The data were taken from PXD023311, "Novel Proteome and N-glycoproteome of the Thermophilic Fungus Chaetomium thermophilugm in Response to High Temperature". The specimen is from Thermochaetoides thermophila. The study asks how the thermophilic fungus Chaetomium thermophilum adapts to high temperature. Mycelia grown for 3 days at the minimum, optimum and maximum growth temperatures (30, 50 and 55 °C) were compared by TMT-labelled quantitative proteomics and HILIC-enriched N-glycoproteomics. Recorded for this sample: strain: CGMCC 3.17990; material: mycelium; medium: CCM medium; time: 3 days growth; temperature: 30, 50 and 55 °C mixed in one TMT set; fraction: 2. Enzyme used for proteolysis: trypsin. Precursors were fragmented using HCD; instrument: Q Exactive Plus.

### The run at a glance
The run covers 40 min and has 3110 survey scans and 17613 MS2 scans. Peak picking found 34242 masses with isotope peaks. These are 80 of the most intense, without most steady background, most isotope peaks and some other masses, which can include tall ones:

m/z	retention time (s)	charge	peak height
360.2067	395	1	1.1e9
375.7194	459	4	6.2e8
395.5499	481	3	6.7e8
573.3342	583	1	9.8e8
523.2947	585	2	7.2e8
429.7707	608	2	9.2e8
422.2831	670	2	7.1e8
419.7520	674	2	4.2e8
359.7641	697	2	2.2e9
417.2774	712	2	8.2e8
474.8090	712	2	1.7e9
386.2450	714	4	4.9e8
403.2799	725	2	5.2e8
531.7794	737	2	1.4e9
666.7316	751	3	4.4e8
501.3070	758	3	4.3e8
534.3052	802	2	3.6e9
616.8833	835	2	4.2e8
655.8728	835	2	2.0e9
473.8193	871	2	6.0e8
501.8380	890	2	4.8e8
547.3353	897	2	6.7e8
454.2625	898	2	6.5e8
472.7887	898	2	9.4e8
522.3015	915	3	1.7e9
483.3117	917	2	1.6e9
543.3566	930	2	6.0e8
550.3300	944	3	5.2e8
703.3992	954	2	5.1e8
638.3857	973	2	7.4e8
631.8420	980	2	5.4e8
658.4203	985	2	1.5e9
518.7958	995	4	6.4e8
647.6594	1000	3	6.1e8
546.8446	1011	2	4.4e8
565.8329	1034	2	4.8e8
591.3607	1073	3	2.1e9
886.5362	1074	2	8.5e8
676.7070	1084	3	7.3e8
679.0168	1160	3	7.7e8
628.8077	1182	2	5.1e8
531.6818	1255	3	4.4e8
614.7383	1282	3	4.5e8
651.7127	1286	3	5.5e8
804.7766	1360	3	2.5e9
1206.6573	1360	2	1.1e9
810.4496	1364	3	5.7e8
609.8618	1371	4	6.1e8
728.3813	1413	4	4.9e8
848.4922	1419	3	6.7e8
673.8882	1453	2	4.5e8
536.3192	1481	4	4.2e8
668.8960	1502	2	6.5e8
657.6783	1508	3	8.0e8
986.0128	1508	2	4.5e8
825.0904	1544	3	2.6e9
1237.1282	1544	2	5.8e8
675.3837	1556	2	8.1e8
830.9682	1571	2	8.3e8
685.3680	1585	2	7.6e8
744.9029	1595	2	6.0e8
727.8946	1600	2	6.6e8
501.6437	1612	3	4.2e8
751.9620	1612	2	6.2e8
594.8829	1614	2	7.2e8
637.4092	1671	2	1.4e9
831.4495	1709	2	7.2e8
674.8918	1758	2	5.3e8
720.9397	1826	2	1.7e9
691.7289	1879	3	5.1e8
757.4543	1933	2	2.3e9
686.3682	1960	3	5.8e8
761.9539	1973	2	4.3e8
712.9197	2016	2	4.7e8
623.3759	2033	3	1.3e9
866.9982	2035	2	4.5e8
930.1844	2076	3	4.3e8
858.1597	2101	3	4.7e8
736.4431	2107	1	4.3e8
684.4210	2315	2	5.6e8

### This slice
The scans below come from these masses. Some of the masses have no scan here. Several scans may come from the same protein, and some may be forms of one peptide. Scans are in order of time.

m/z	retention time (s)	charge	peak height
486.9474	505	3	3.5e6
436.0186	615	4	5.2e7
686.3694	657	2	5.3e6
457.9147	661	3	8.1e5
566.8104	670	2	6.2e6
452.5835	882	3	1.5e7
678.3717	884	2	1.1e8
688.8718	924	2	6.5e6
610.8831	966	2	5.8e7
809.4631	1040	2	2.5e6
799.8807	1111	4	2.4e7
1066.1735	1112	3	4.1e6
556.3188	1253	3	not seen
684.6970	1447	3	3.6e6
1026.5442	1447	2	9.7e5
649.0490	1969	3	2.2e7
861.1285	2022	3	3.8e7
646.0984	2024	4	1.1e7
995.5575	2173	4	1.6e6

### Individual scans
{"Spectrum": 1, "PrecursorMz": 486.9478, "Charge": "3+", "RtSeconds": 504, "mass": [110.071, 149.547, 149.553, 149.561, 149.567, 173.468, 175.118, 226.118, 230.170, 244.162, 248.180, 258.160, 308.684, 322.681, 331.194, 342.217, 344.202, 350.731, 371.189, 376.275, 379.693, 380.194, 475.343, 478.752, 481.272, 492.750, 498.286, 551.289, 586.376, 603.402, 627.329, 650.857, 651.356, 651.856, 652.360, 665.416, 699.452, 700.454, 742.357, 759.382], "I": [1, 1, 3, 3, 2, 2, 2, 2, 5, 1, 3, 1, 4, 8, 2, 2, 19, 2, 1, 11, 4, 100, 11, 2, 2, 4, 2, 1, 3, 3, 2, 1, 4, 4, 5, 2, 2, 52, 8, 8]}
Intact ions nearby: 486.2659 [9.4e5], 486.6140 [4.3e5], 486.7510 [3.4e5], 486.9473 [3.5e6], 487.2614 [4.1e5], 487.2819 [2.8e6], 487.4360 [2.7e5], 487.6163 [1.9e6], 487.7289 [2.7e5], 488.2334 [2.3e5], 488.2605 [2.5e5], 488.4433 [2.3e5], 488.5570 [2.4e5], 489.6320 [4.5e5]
Peptide candidates:
1. [+229.1629]-REEDPQVK[+229.1629] (prob. 99%)
From: Putative myosin I binding protein (CTHT_0037770, G0S869, Chaetomium thermophilum)
Assigned peaks: 226.118 internal PQ, 230.170 intact tag, 258.160 b2^2, 322.681 b3^2, 342.217 y4-NH3^2, 350.731 y4^2, 371.189 b4-H2O^2, 376.275 y1, 380.194 b4^2, 475.343 y2, 481.272 p-NH3^3, 492.750 b6^2, 498.286 b2-NH3, 586.376 y3-NH3, 603.402 y3, 627.329 b3-NH3, 700.454 y4, 742.357 b4-NH3, 759.382 b4

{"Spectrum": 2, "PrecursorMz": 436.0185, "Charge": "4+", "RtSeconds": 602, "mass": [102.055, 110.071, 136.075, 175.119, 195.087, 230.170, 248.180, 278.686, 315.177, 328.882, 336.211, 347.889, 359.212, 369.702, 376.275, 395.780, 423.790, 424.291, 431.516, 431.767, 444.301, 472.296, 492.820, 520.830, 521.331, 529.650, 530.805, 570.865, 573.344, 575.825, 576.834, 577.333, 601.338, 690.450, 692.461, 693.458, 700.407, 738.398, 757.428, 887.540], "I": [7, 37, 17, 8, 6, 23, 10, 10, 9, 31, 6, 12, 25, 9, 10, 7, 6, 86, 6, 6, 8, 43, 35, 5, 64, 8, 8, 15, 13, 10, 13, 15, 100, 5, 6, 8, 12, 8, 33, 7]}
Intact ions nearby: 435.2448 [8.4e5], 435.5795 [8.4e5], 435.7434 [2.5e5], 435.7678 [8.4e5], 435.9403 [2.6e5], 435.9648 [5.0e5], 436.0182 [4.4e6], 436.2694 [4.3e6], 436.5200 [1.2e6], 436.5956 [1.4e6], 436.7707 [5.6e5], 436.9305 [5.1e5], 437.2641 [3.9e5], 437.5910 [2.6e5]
Peptide candidates:
1. [+229.1629]-EIEVGH[+57.0215]GK[+229.1629]K[+229.1629] (prob. 70%)
From: 40S ribosomal protein S7 (CTHT_0021240, G0S8C4, Chaetomium thermophilum), if the peptide is right
Assigned peaks: 102.055 immonium E, 110.071 immonium H, 230.170 intact tag, 328.882 y4^3, 347.889 y5^3, 359.212 b1, 376.275 y1, 395.780 y3^2, 431.516 p-H2O^4, 431.767 p-NH3^4, 444.301 a2, 472.296 b2, 492.820 y4^2, 521.331 y5^2, 570.865 y6^2, 573.344 a3, 601.338 b3, 700.407 b4, 757.428 b5

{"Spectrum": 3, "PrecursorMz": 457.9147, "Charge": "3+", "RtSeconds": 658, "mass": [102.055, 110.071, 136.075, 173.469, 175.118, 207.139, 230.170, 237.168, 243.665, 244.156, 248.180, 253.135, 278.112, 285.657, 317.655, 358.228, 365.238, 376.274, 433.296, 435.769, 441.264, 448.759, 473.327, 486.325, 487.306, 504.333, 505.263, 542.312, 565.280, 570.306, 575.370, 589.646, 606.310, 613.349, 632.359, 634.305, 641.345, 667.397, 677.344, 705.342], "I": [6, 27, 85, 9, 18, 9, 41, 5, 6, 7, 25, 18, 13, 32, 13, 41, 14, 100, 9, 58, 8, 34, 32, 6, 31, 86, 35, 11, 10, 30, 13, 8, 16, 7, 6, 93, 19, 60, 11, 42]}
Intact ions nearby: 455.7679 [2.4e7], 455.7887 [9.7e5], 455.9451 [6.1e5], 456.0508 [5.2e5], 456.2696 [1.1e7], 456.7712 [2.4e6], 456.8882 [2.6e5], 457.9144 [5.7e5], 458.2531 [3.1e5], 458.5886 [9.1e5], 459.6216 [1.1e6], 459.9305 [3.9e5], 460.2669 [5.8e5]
Peptide candidates:
1. [+229.1629]-GAM[+15.9949]EAYQK[+229.1629] (prob. 99%)
From: Small glutamine-rich tetratricopeptide repeat-containing protein 2-like protein (CTHT_0031300, G0S4K2, Chaetomium thermophilum)
Assigned peaks: 102.055 immonium E, 136.075 immonium Y, 230.170 intact tag, 244.156 y2-NH3^2, 358.228 b2, 376.274 y1, 441.264 b3-CH4SO, 486.325 y2-H2O, 487.306 y2-NH3, 504.333 y2, 505.263 b3, 570.306 b4-CH4SO, 606.310 a4, 634.305 b4, 641.345 b5-CH4SO, 667.397 y3, 677.344 a5, 705.342 b5

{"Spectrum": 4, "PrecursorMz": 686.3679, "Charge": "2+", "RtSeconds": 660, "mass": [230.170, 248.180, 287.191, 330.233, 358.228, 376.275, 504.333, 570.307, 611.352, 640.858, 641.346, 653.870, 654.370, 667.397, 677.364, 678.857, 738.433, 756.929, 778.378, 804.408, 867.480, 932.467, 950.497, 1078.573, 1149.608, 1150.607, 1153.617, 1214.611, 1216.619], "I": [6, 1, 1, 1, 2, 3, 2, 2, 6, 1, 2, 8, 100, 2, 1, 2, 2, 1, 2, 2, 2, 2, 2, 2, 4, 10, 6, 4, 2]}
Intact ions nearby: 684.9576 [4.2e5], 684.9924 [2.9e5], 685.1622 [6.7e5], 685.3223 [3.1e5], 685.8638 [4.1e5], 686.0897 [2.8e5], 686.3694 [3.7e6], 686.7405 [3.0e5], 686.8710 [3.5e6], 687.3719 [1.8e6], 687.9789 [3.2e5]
The same neutral mass as scan 3, at another charge and at about the same time. The peaks in common include scan 3's b2, y1, y2 and y3.
Peptide candidates:
1. [+229.1629]-GAM[+15.9949]EAYQK[+229.1629] (prob. 90%)
From: Small glutamine-rich tetratricopeptide repeat-containing protein 2-like protein (CTHT_0031300, G0S4K2, Chaetomium thermophilum)
Assigned peaks: 230.170 intact tag, 287.191 b1, 330.233 a2, 358.228 b2, 376.275 y1, 504.333 y2, 570.307 b4-CH4SO, 641.346 b5-CH4SO, 654.370 p-CH4SO^2, 667.397 y3, 677.364 p-H2O^2, 738.433 y4, 804.408 b6-CH4SO, 867.480 y5, 932.467 b7-CH4SO

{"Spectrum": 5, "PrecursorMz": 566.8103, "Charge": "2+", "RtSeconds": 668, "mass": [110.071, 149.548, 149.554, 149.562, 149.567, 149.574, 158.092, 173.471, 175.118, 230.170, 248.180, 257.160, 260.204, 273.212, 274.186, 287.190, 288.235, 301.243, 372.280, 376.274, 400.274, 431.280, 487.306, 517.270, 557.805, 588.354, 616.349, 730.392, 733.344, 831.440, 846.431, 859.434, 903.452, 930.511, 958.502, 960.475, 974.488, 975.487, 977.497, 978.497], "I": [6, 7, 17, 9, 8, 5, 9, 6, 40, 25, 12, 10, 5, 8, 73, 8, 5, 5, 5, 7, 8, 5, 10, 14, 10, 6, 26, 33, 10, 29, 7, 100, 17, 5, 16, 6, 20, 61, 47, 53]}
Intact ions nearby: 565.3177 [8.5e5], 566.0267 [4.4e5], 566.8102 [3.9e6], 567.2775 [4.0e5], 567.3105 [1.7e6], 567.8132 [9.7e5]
Peptide candidates:
1. [+229.1629]-GLSENEVR (prob. 99%)
From: Poly(A) polymerase (CTHT_0027160, G0S6X0, Chaetomium thermophilum)
Assigned peaks: 158.092 y1-NH3, 175.118 y1, 230.170 intact tag, 257.160 y2-NH3, 274.186 y2, 287.190 b1, 372.280 a2, 400.274 b2, 487.306 b3, 517.270 y4, 557.805 p-H2O^2, 588.354 a4, 616.349 b4, 730.392 b5, 733.344 y6, 831.440 a6, 846.431 y7, 859.434 b6, 930.511 a7, 958.502 b7

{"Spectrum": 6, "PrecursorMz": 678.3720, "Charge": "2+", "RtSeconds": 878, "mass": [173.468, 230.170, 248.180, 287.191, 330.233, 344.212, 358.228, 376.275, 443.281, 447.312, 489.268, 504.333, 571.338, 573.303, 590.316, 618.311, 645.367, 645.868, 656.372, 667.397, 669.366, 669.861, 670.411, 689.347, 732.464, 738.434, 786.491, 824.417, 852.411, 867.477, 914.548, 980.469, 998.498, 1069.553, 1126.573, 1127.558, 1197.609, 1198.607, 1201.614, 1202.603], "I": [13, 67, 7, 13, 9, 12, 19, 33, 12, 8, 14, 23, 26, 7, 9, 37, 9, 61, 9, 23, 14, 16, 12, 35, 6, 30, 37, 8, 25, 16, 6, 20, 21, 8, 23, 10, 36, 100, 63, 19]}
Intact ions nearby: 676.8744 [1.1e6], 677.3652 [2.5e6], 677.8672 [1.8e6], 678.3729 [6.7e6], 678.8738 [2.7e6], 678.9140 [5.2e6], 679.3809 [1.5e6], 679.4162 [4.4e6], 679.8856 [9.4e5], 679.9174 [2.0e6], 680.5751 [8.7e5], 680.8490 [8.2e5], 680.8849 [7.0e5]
Relative to scan 4, the neutral mass is about 15.99 Da lighter. Recurring here: that scan's b1, b2, y1, y2, y3, y4 and y5.
Peptide candidates:
1. [+229.1629]-GAMEAYQK[+229.1629] (prob. 99%)
From: Small glutamine-rich tetratricopeptide repeat-containing protein 2-like protein (CTHT_0031300, G0S4K2, Chaetomium thermophilum)
Assigned peaks: 230.170 intact tag, 287.191 b1, 330.233 a2, 358.228 b2, 376.275 y1, 489.268 b3, 504.333 y2, 590.316 a4, 618.311 b4, 667.397 y3, 669.366 p-H2O^2, 669.861 p-NH3^2, 689.347 b5, 738.434 y4, 824.417 a6, 852.411 b6, 867.477 y5, 980.469 b7, 1069.553 y7

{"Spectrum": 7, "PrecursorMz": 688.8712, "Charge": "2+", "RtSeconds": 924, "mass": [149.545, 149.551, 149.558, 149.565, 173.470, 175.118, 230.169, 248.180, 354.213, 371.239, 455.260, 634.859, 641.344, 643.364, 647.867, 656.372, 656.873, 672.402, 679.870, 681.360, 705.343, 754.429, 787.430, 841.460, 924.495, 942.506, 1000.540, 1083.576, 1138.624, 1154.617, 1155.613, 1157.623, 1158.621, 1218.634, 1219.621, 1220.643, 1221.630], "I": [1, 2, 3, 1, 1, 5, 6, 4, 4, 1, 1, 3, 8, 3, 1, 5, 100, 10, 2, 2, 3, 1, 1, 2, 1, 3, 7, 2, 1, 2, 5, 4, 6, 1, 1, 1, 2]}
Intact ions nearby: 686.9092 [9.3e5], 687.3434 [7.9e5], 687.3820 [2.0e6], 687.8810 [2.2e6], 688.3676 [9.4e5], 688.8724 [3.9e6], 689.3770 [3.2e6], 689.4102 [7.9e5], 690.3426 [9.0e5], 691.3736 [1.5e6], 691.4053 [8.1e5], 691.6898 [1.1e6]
Peptide candidates:
1. [+229.1629]-M[+15.9949]GGVDLSTPVR (prob. 99%)
From: SRP9 domain-containing protein (CTHT_0071070, G0SFJ6, Chaetomium thermophilum)
Assigned peaks: 175.118 y1, 230.169 intact tag, 354.213 y3-NH3, 371.239 y3, 455.260 y4-NH3, 641.344 b5-CH4SO, 656.873 p-CH4SO^2, 672.402 y6, 679.870 p-H2O^2, 705.343 b5, 754.429 b6-CH4SO, 787.430 y7, 841.460 b7-CH4SO, 942.506 b8-CH4SO, 1000.540 y10, 1138.624 b10-CH4SO

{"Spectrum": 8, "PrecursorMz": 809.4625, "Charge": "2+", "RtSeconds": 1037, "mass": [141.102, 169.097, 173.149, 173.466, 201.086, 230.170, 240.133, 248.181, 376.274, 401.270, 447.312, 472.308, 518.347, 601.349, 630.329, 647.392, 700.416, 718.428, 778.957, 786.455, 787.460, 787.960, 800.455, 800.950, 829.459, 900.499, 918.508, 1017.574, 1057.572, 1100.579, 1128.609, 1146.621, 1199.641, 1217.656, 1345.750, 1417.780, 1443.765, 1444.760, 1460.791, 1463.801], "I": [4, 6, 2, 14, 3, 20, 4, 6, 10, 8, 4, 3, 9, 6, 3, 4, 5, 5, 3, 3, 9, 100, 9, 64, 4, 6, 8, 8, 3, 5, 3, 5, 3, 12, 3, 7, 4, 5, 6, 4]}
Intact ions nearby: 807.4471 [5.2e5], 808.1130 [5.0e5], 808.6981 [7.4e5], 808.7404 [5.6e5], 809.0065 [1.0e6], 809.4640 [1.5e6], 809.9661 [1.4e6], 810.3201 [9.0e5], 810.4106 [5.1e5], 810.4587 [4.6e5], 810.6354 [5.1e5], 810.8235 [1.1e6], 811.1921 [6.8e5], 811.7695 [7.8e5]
Peptide candidates:
1. [+229.1629]-VEELAAEEAAK[+229.1629] (prob. 45%)
From: Small glutamine-rich tetratricopeptide repeat-containing protein 2-like protein (CTHT_0031300, G0S4K2, Chaetomium thermophilum), if the peptide is right
Assigned peaks: 230.170 intact tag, 376.274 y1, 447.312 y2, 518.347 y3, 647.392 y4, 700.416 b4, 800.455 p-H2O^2, 800.950 p-NH3^2, 829.459 y6-H2O, 900.499 y7-H2O, 918.508 y7, 1100.579 b8

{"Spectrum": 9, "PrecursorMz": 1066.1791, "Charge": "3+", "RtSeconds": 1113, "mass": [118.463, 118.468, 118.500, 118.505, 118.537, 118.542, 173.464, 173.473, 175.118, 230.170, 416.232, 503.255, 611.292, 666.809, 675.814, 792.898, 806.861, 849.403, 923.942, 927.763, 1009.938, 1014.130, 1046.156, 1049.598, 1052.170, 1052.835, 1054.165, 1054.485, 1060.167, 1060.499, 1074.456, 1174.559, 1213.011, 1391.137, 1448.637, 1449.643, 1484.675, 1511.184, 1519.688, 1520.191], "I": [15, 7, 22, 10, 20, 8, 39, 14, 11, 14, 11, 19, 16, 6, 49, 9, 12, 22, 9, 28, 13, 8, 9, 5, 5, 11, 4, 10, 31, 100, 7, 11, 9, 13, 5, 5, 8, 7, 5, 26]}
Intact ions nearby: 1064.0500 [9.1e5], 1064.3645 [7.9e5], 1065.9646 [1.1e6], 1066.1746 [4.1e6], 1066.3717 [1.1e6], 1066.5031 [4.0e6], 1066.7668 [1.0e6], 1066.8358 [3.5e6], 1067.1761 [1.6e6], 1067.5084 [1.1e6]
Peptide candidates:
1. [+229.1629]-ADK[+229.1629]FEEYNEFDESERPAASSSSSR (prob. 90%)
From: ENTH domain-containing protein (CTHT_0055380, G0SBZ9, Chaetomium thermophilum)
Assigned peaks: 175.118 y1, 230.170 intact tag, 416.232 b2, 503.255 y10^2, 611.292 y12^2, 666.809 y13-H2O^2, 675.814 y13^2, 792.898 b9^2, 806.861 y15^2, 849.403 y9, 923.942 b11^2, 927.763 y22^3, 1009.938 y18^2, 1049.598 b5, 1060.167 p-H2O^3, 1060.499 p-NH3^3, 1074.456 y19^2, 1174.559 b15^2, 1391.137 y22^2

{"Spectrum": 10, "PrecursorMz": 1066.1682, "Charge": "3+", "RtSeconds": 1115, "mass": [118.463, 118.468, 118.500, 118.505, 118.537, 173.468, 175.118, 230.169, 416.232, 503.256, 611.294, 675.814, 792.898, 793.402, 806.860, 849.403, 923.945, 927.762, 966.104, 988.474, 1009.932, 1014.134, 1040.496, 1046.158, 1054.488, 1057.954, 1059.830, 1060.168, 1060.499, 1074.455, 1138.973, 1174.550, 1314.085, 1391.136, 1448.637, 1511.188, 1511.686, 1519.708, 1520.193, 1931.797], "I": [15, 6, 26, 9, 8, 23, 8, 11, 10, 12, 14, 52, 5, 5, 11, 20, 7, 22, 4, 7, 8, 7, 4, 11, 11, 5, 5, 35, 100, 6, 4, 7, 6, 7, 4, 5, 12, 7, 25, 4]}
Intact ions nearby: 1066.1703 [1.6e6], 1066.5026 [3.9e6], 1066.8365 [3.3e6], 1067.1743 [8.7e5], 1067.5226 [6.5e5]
The same precursor as scan 9 and at about the same time. Recurring here: that scan's y10^2, y12^2, y13^2, y15^2, y18^2, y19^2, y22^2 and y22^3.
Peptide candidates:
1. [+229.1629]-ADK[+229.1629]FEEYNEFDESERPAASSSSSR (prob. 90%)
From: ENTH domain-containing protein (CTHT_0055380, G0SBZ9, Chaetomium thermophilum)
Assigned peaks: 175.118 y1, 230.169 intact tag, 416.232 b2, 503.256 y10^2, 611.294 y12^2, 675.814 y13^2, 792.898 b9^2, 793.402 b9^2+i, 806.860 y15^2, 849.403 y9, 923.945 b11^2, 927.762 y22^3, 966.104 y23^3, 988.474 b12^2, 1009.932 y18^2, 1060.168 p-H2O^3, 1060.499 p-NH3^3, 1074.455 y19^2, 1138.973 y20^2, 1174.550 b15^2, 1391.136 y22^2, 1448.637 y23^2, 1511.686 b23^2

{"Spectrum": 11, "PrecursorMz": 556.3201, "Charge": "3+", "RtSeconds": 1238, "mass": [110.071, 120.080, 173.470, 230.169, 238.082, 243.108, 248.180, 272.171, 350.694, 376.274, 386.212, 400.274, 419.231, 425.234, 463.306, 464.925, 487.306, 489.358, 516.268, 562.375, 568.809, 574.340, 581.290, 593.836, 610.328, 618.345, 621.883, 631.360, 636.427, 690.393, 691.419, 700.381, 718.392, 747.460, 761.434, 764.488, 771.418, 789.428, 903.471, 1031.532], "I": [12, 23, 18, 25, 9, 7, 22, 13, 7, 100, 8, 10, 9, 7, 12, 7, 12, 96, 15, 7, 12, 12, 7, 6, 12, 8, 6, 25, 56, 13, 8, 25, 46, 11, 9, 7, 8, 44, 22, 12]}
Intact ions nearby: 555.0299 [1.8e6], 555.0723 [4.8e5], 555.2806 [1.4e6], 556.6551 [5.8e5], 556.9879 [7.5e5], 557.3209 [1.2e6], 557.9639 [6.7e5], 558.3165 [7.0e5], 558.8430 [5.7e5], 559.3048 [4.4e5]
Peptide candidates:
1. [+229.1629]-GLSSGSANQFIK[+229.1629] (prob. 99%)
From: Putative myosin I binding protein (CTHT_0037770, G0S869, Chaetomium thermophilum)
Assigned peaks: 120.080 immonium F, 230.169 intact tag, 243.108 internal NQ, 376.274 y1, 400.274 b2, 487.306 b3, 489.358 y2, 574.340 b4, 631.360 b5, 636.427 y3, 690.393 a6, 700.381 b6-H2O, 718.392 b6, 747.460 y4-NH3, 761.434 a7, 764.488 y4, 771.418 b7-H2O, 789.428 b7, 903.471 b8, 1031.532 b9

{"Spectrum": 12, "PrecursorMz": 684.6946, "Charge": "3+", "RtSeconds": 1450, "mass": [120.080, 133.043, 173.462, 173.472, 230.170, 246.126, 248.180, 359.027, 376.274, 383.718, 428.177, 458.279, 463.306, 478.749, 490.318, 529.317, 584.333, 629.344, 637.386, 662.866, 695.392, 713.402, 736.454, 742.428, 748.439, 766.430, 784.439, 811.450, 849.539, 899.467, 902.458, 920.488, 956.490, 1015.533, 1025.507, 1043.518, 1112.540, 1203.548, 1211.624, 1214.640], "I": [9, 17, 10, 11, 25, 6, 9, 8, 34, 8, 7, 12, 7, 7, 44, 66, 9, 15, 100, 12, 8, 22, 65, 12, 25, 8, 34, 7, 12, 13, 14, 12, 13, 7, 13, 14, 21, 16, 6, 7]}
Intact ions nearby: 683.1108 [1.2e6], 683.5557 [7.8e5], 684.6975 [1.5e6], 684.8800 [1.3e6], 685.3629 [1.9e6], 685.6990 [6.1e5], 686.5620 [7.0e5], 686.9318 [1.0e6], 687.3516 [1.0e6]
Peptide candidates:
1. [+229.1629]-DIAPSAN[+0.9840]GSC[+57.0215]IVFNK[+229.1629] (prob. 99%)
From: Short chain dehydrogenase-like protein (CTHT_0014840, G0S1U4, Chaetomium thermophilum)
Assigned peaks: 120.080 immonium F, 133.043 immonium C(cam), 230.170 intact tag, 376.274 y1, 428.177 internal PSAN[+0.9840]G, 458.279 b2, 490.318 y2, 529.317 b3, 637.386 y3, 695.392 b5-H2O, 713.402 b5, 736.454 y4, 766.430 b6-H2O, 784.439 b6, 849.539 y5, 899.467 b7, 956.490 b8, 1025.507 b9-H2O, 1043.518 b9, 1203.548 b10

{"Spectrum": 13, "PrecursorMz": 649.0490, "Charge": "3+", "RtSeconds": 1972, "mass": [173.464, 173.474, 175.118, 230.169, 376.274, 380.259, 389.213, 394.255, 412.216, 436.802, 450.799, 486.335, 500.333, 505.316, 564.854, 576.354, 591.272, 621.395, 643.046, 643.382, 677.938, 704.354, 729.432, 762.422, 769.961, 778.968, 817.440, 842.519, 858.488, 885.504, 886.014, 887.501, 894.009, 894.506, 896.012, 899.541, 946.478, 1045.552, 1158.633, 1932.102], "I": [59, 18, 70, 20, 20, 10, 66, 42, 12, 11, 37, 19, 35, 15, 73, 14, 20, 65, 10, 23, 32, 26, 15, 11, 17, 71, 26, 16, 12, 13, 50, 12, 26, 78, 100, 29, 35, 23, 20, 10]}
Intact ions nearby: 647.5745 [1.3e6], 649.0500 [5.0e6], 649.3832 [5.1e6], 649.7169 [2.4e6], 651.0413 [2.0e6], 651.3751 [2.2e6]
Peptide candidates:
1. [+229.1629]-AK[+229.1629]ELVELLSDVDR (prob. 99%)
From: ENTH domain-containing protein (CTHT_0055380, G0SBZ9, Chaetomium thermophilum)
Assigned peaks: 175.118 y1, 230.169 intact tag, 389.213 y3, 394.255 b3^2, 450.799 b4^2, 500.333 b5^2, 564.854 b6^2, 591.272 y5, 621.395 b7^2, 643.046 p-H2O^3, 677.938 b8^2, 704.354 y6, 769.961 b10-H2O^2, 778.968 b10^2, 817.440 y7, 886.014 b12^2, 946.478 y8, 1045.552 y9, 1158.633 y10

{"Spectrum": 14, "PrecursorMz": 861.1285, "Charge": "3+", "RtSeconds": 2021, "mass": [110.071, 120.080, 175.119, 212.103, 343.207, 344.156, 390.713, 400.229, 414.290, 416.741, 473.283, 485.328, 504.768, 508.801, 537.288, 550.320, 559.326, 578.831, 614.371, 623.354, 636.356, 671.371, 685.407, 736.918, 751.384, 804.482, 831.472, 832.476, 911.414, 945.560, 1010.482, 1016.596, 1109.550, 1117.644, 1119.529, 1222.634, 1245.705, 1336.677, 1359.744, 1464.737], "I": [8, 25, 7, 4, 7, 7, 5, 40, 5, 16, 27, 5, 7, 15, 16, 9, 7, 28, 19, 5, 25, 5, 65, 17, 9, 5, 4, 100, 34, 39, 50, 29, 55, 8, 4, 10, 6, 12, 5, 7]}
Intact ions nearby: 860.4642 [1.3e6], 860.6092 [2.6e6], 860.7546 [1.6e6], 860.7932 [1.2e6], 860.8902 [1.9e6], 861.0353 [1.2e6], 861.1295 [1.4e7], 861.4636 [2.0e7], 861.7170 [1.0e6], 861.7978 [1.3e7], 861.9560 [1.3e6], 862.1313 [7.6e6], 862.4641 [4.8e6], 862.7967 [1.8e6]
Peptide candidates:
1. [+229.1629]-AIAEAFLATGANIVVC[+57.0215]DVHPQR (prob. 99%)
From: Short chain dehydrogenase-like protein (CTHT_0014840, G0S1U4, Chaetomium thermophilum)
Assigned peaks: 110.071 immonium H, 120.080 immonium F, 175.119 y1, 344.156 internal TGAN, 400.229 y3, 414.290 b2, 485.328 b3, 537.288 y4, 614.371 b4, 636.356 y5, 685.407 b5, 751.384 y6, 804.482 a6, 832.476 b6, 911.414 y7, 945.560 b7, 1010.482 y8, 1016.596 b8, 1109.550 y9, 1117.644 b9, 1222.634 y10, 1245.705 b11, 1336.677 y11, 1359.744 b12, 1464.737 y13

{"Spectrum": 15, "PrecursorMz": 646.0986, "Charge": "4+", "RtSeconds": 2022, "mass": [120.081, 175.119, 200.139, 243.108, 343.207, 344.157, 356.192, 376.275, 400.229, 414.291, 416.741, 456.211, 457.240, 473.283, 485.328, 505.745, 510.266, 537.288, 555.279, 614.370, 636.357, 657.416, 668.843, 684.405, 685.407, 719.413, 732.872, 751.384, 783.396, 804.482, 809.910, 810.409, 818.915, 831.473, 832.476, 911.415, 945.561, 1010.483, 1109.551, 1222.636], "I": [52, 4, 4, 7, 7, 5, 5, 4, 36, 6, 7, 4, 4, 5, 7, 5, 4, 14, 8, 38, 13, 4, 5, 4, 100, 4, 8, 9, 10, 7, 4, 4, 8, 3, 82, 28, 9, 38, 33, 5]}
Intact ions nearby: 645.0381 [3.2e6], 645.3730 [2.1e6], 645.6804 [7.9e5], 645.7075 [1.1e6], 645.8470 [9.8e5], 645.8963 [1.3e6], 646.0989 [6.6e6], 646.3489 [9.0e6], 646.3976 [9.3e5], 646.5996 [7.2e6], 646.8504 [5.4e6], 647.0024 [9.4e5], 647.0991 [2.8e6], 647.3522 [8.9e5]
Same neutral mass as scan 14, in a different charge state and at about the same time. Recurring here: that scan's y3, y4, y5, y6, y7, y8, y9 and y10.
Peptide candidates:
1. [+229.1629]-AIAEAFLATGANIVVC[+57.0215]DVHPQR (prob. 99%)
From: Short chain dehydrogenase-like protein (CTHT_0014840, G0S1U4, Chaetomium thermophilum)
Assigned peaks: 120.081 immonium F, 175.119 y1, 243.108 internal GAN, 344.157 internal TGAN, 356.192 internal GANI, 400.229 y3, 414.291 b2, 456.211 y7^2, 485.328 b3, 505.745 y8^2, 537.288 y4, 555.279 y9^2, 614.370 b4, 636.357 y5, 657.416 a5, 668.843 y11^2, 685.407 b5, 732.872 y13^2, 751.384 y6, 783.396 y14^2, 804.482 a6, 809.910 y15-H2O^2, 810.409 y15-NH3^2, 818.915 y15^2, 832.476 b6, 911.415 y7, 945.561 b7, 1010.483 y8, 1109.551 y9, 1222.636 y10

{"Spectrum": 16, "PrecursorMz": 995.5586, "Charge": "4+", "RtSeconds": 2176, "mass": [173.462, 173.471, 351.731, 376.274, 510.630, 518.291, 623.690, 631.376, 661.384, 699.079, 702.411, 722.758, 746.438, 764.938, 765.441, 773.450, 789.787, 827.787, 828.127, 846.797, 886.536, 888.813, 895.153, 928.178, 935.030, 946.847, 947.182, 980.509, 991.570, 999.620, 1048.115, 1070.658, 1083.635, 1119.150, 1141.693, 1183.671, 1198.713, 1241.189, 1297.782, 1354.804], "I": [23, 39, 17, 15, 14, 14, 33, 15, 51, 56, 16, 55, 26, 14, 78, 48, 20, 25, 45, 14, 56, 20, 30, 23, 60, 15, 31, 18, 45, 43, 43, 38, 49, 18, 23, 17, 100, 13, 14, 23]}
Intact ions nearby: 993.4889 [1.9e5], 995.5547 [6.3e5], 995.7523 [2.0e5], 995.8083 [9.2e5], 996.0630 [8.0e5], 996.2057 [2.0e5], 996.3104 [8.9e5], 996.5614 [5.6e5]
Peptide candidates:
1. [+229.1629]-K[+229.1629]DPK[+229.1629]EEDPIEILAAEDGSGVGAALIAALTLER (prob. 99%)
From: Phosphotransferase (CTHT_0057190, G0SCG9, Chaetomium thermophilum)
Assigned peaks: 351.731 b2^2, 510.630 b7^3, 518.291 y4, 623.690 b10^3, 631.376 y5, 661.384 b11^3, 699.079 b12^3, 702.411 y6, 722.758 b13^3, 746.438 b14^3, 765.441 b7^2, 773.450 y7, 827.787 b16^3, 828.127 b16^3+i, 846.797 b17^3, 886.536 y8, 935.030 b10^2, 946.847 b21^3, 947.182 b21^3+i, 991.570 b11^2, 999.620 y9, 1048.115 b12^2, 1070.658 y10, 1083.635 b13^2, 1119.150 b14^2, 1141.693 y11, 1183.671 b15^2, 1198.713 y12, 1241.189 b16^2, 1297.782 y13, 1354.804 y14

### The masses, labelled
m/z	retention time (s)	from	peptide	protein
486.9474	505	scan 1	[+229.1629]-REEDPQVK[+229.1629]	Putative myosin I binding protein (G0S869)
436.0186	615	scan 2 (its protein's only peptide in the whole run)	[+229.1629]-EIEVGH[+57.0215]GK[+229.1629]K[+229.1629] (uncertain)	40S ribosomal protein S7 (G0S8C4), if the peptide is right (rests on one peptide)
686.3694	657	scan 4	[+229.1629]-GAM[+15.9949]EAYQK[+229.1629]	Small glutamine-rich tetratricopeptide repeat-containing protein 2-like protein (G0S4K2)
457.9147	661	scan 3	[+229.1629]-GAM[+15.9949]EAYQK[+229.1629]	Small glutamine-rich tetratricopeptide repeat-containing protein 2-like protein (G0S4K2)
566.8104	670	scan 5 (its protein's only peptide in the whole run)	[+229.1629]-GLSENEVR	Poly(A) polymerase (G0S6X0) (rests on one peptide)
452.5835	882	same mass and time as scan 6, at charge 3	[+229.1629]-GAMEAYQK[+229.1629]	Small glutamine-rich tetratricopeptide repeat-containing protein 2-like protein (G0S4K2)
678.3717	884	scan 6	[+229.1629]-GAMEAYQK[+229.1629]	Small glutamine-rich tetratricopeptide repeat-containing protein 2-like protein (G0S4K2)
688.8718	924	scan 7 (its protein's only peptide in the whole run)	[+229.1629]-M[+15.9949]GGVDLSTPVR	SRP9 domain-containing protein (G0SFJ6) (rests on one peptide)
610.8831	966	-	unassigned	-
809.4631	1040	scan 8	[+229.1629]-VEELAAEEAAK[+229.1629] (only a guess)	Small glutamine-rich tetratricopeptide repeat-containing protein 2-like protein (G0S4K2), if the peptide is right
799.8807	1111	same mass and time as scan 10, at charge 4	[+229.1629]-ADK[+229.1629]FEEYNEFDESERPAASSSSSR	ENTH domain-containing protein (G0SBZ9)
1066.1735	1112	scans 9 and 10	[+229.1629]-ADK[+229.1629]FEEYNEFDESERPAASSSSSR	ENTH domain-containing protein (G0SBZ9)
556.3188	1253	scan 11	[+229.1629]-GLSSGSANQFIK[+229.1629]	Putative myosin I binding protein (G0S869)
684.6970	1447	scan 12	[+229.1629]-DIAPSAN[+0.9840]GSC[+57.0215]IVFNK[+229.1629]	Short chain dehydrogenase-like protein (G0S1U4)
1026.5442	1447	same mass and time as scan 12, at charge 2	[+229.1629]-DIAPSAN[+0.9840]GSC[+57.0215]IVFNK[+229.1629]	Short chain dehydrogenase-like protein (G0S1U4)
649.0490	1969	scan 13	[+229.1629]-AK[+229.1629]ELVELLSDVDR	ENTH domain-containing protein (G0SBZ9)
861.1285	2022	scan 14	[+229.1629]-AIAEAFLATGANIVVC[+57.0215]DVHPQR	Short chain dehydrogenase-like protein (G0S1U4)
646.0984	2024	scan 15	[+229.1629]-AIAEAFLATGANIVVC[+57.0215]DVHPQR	Short chain dehydrogenase-like protein (G0S1U4)
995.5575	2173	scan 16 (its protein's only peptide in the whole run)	[+229.1629]-K[+229.1629]DPK[+229.1629]EEDPIEILAAEDGSGVGAALIAALTLER	Phosphotransferase (G0SCG9) (rests on one peptide)

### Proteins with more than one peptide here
- Scans 1 and 11: 2 peptides of Putative myosin I binding protein (CTHT_0037770, G0S869, Chaetomium thermophilum). These scans cover residues 225-236 and 264-271 of its 1215 residues.
- Scans 9, 10 and 13: 2 peptides of ENTH domain-containing protein (CTHT_0055380, G0SBZ9, Chaetomium thermophilum). These scans cover residues 143-155 and 229-252 of its 506 residues.
- Scans 12, 14 and 15: 2 peptides of Short chain dehydrogenase-like protein (CTHT_0014840, G0S1U4, Chaetomium thermophilum). These scans cover residues 21-42 and 241-255 of its 260 residues.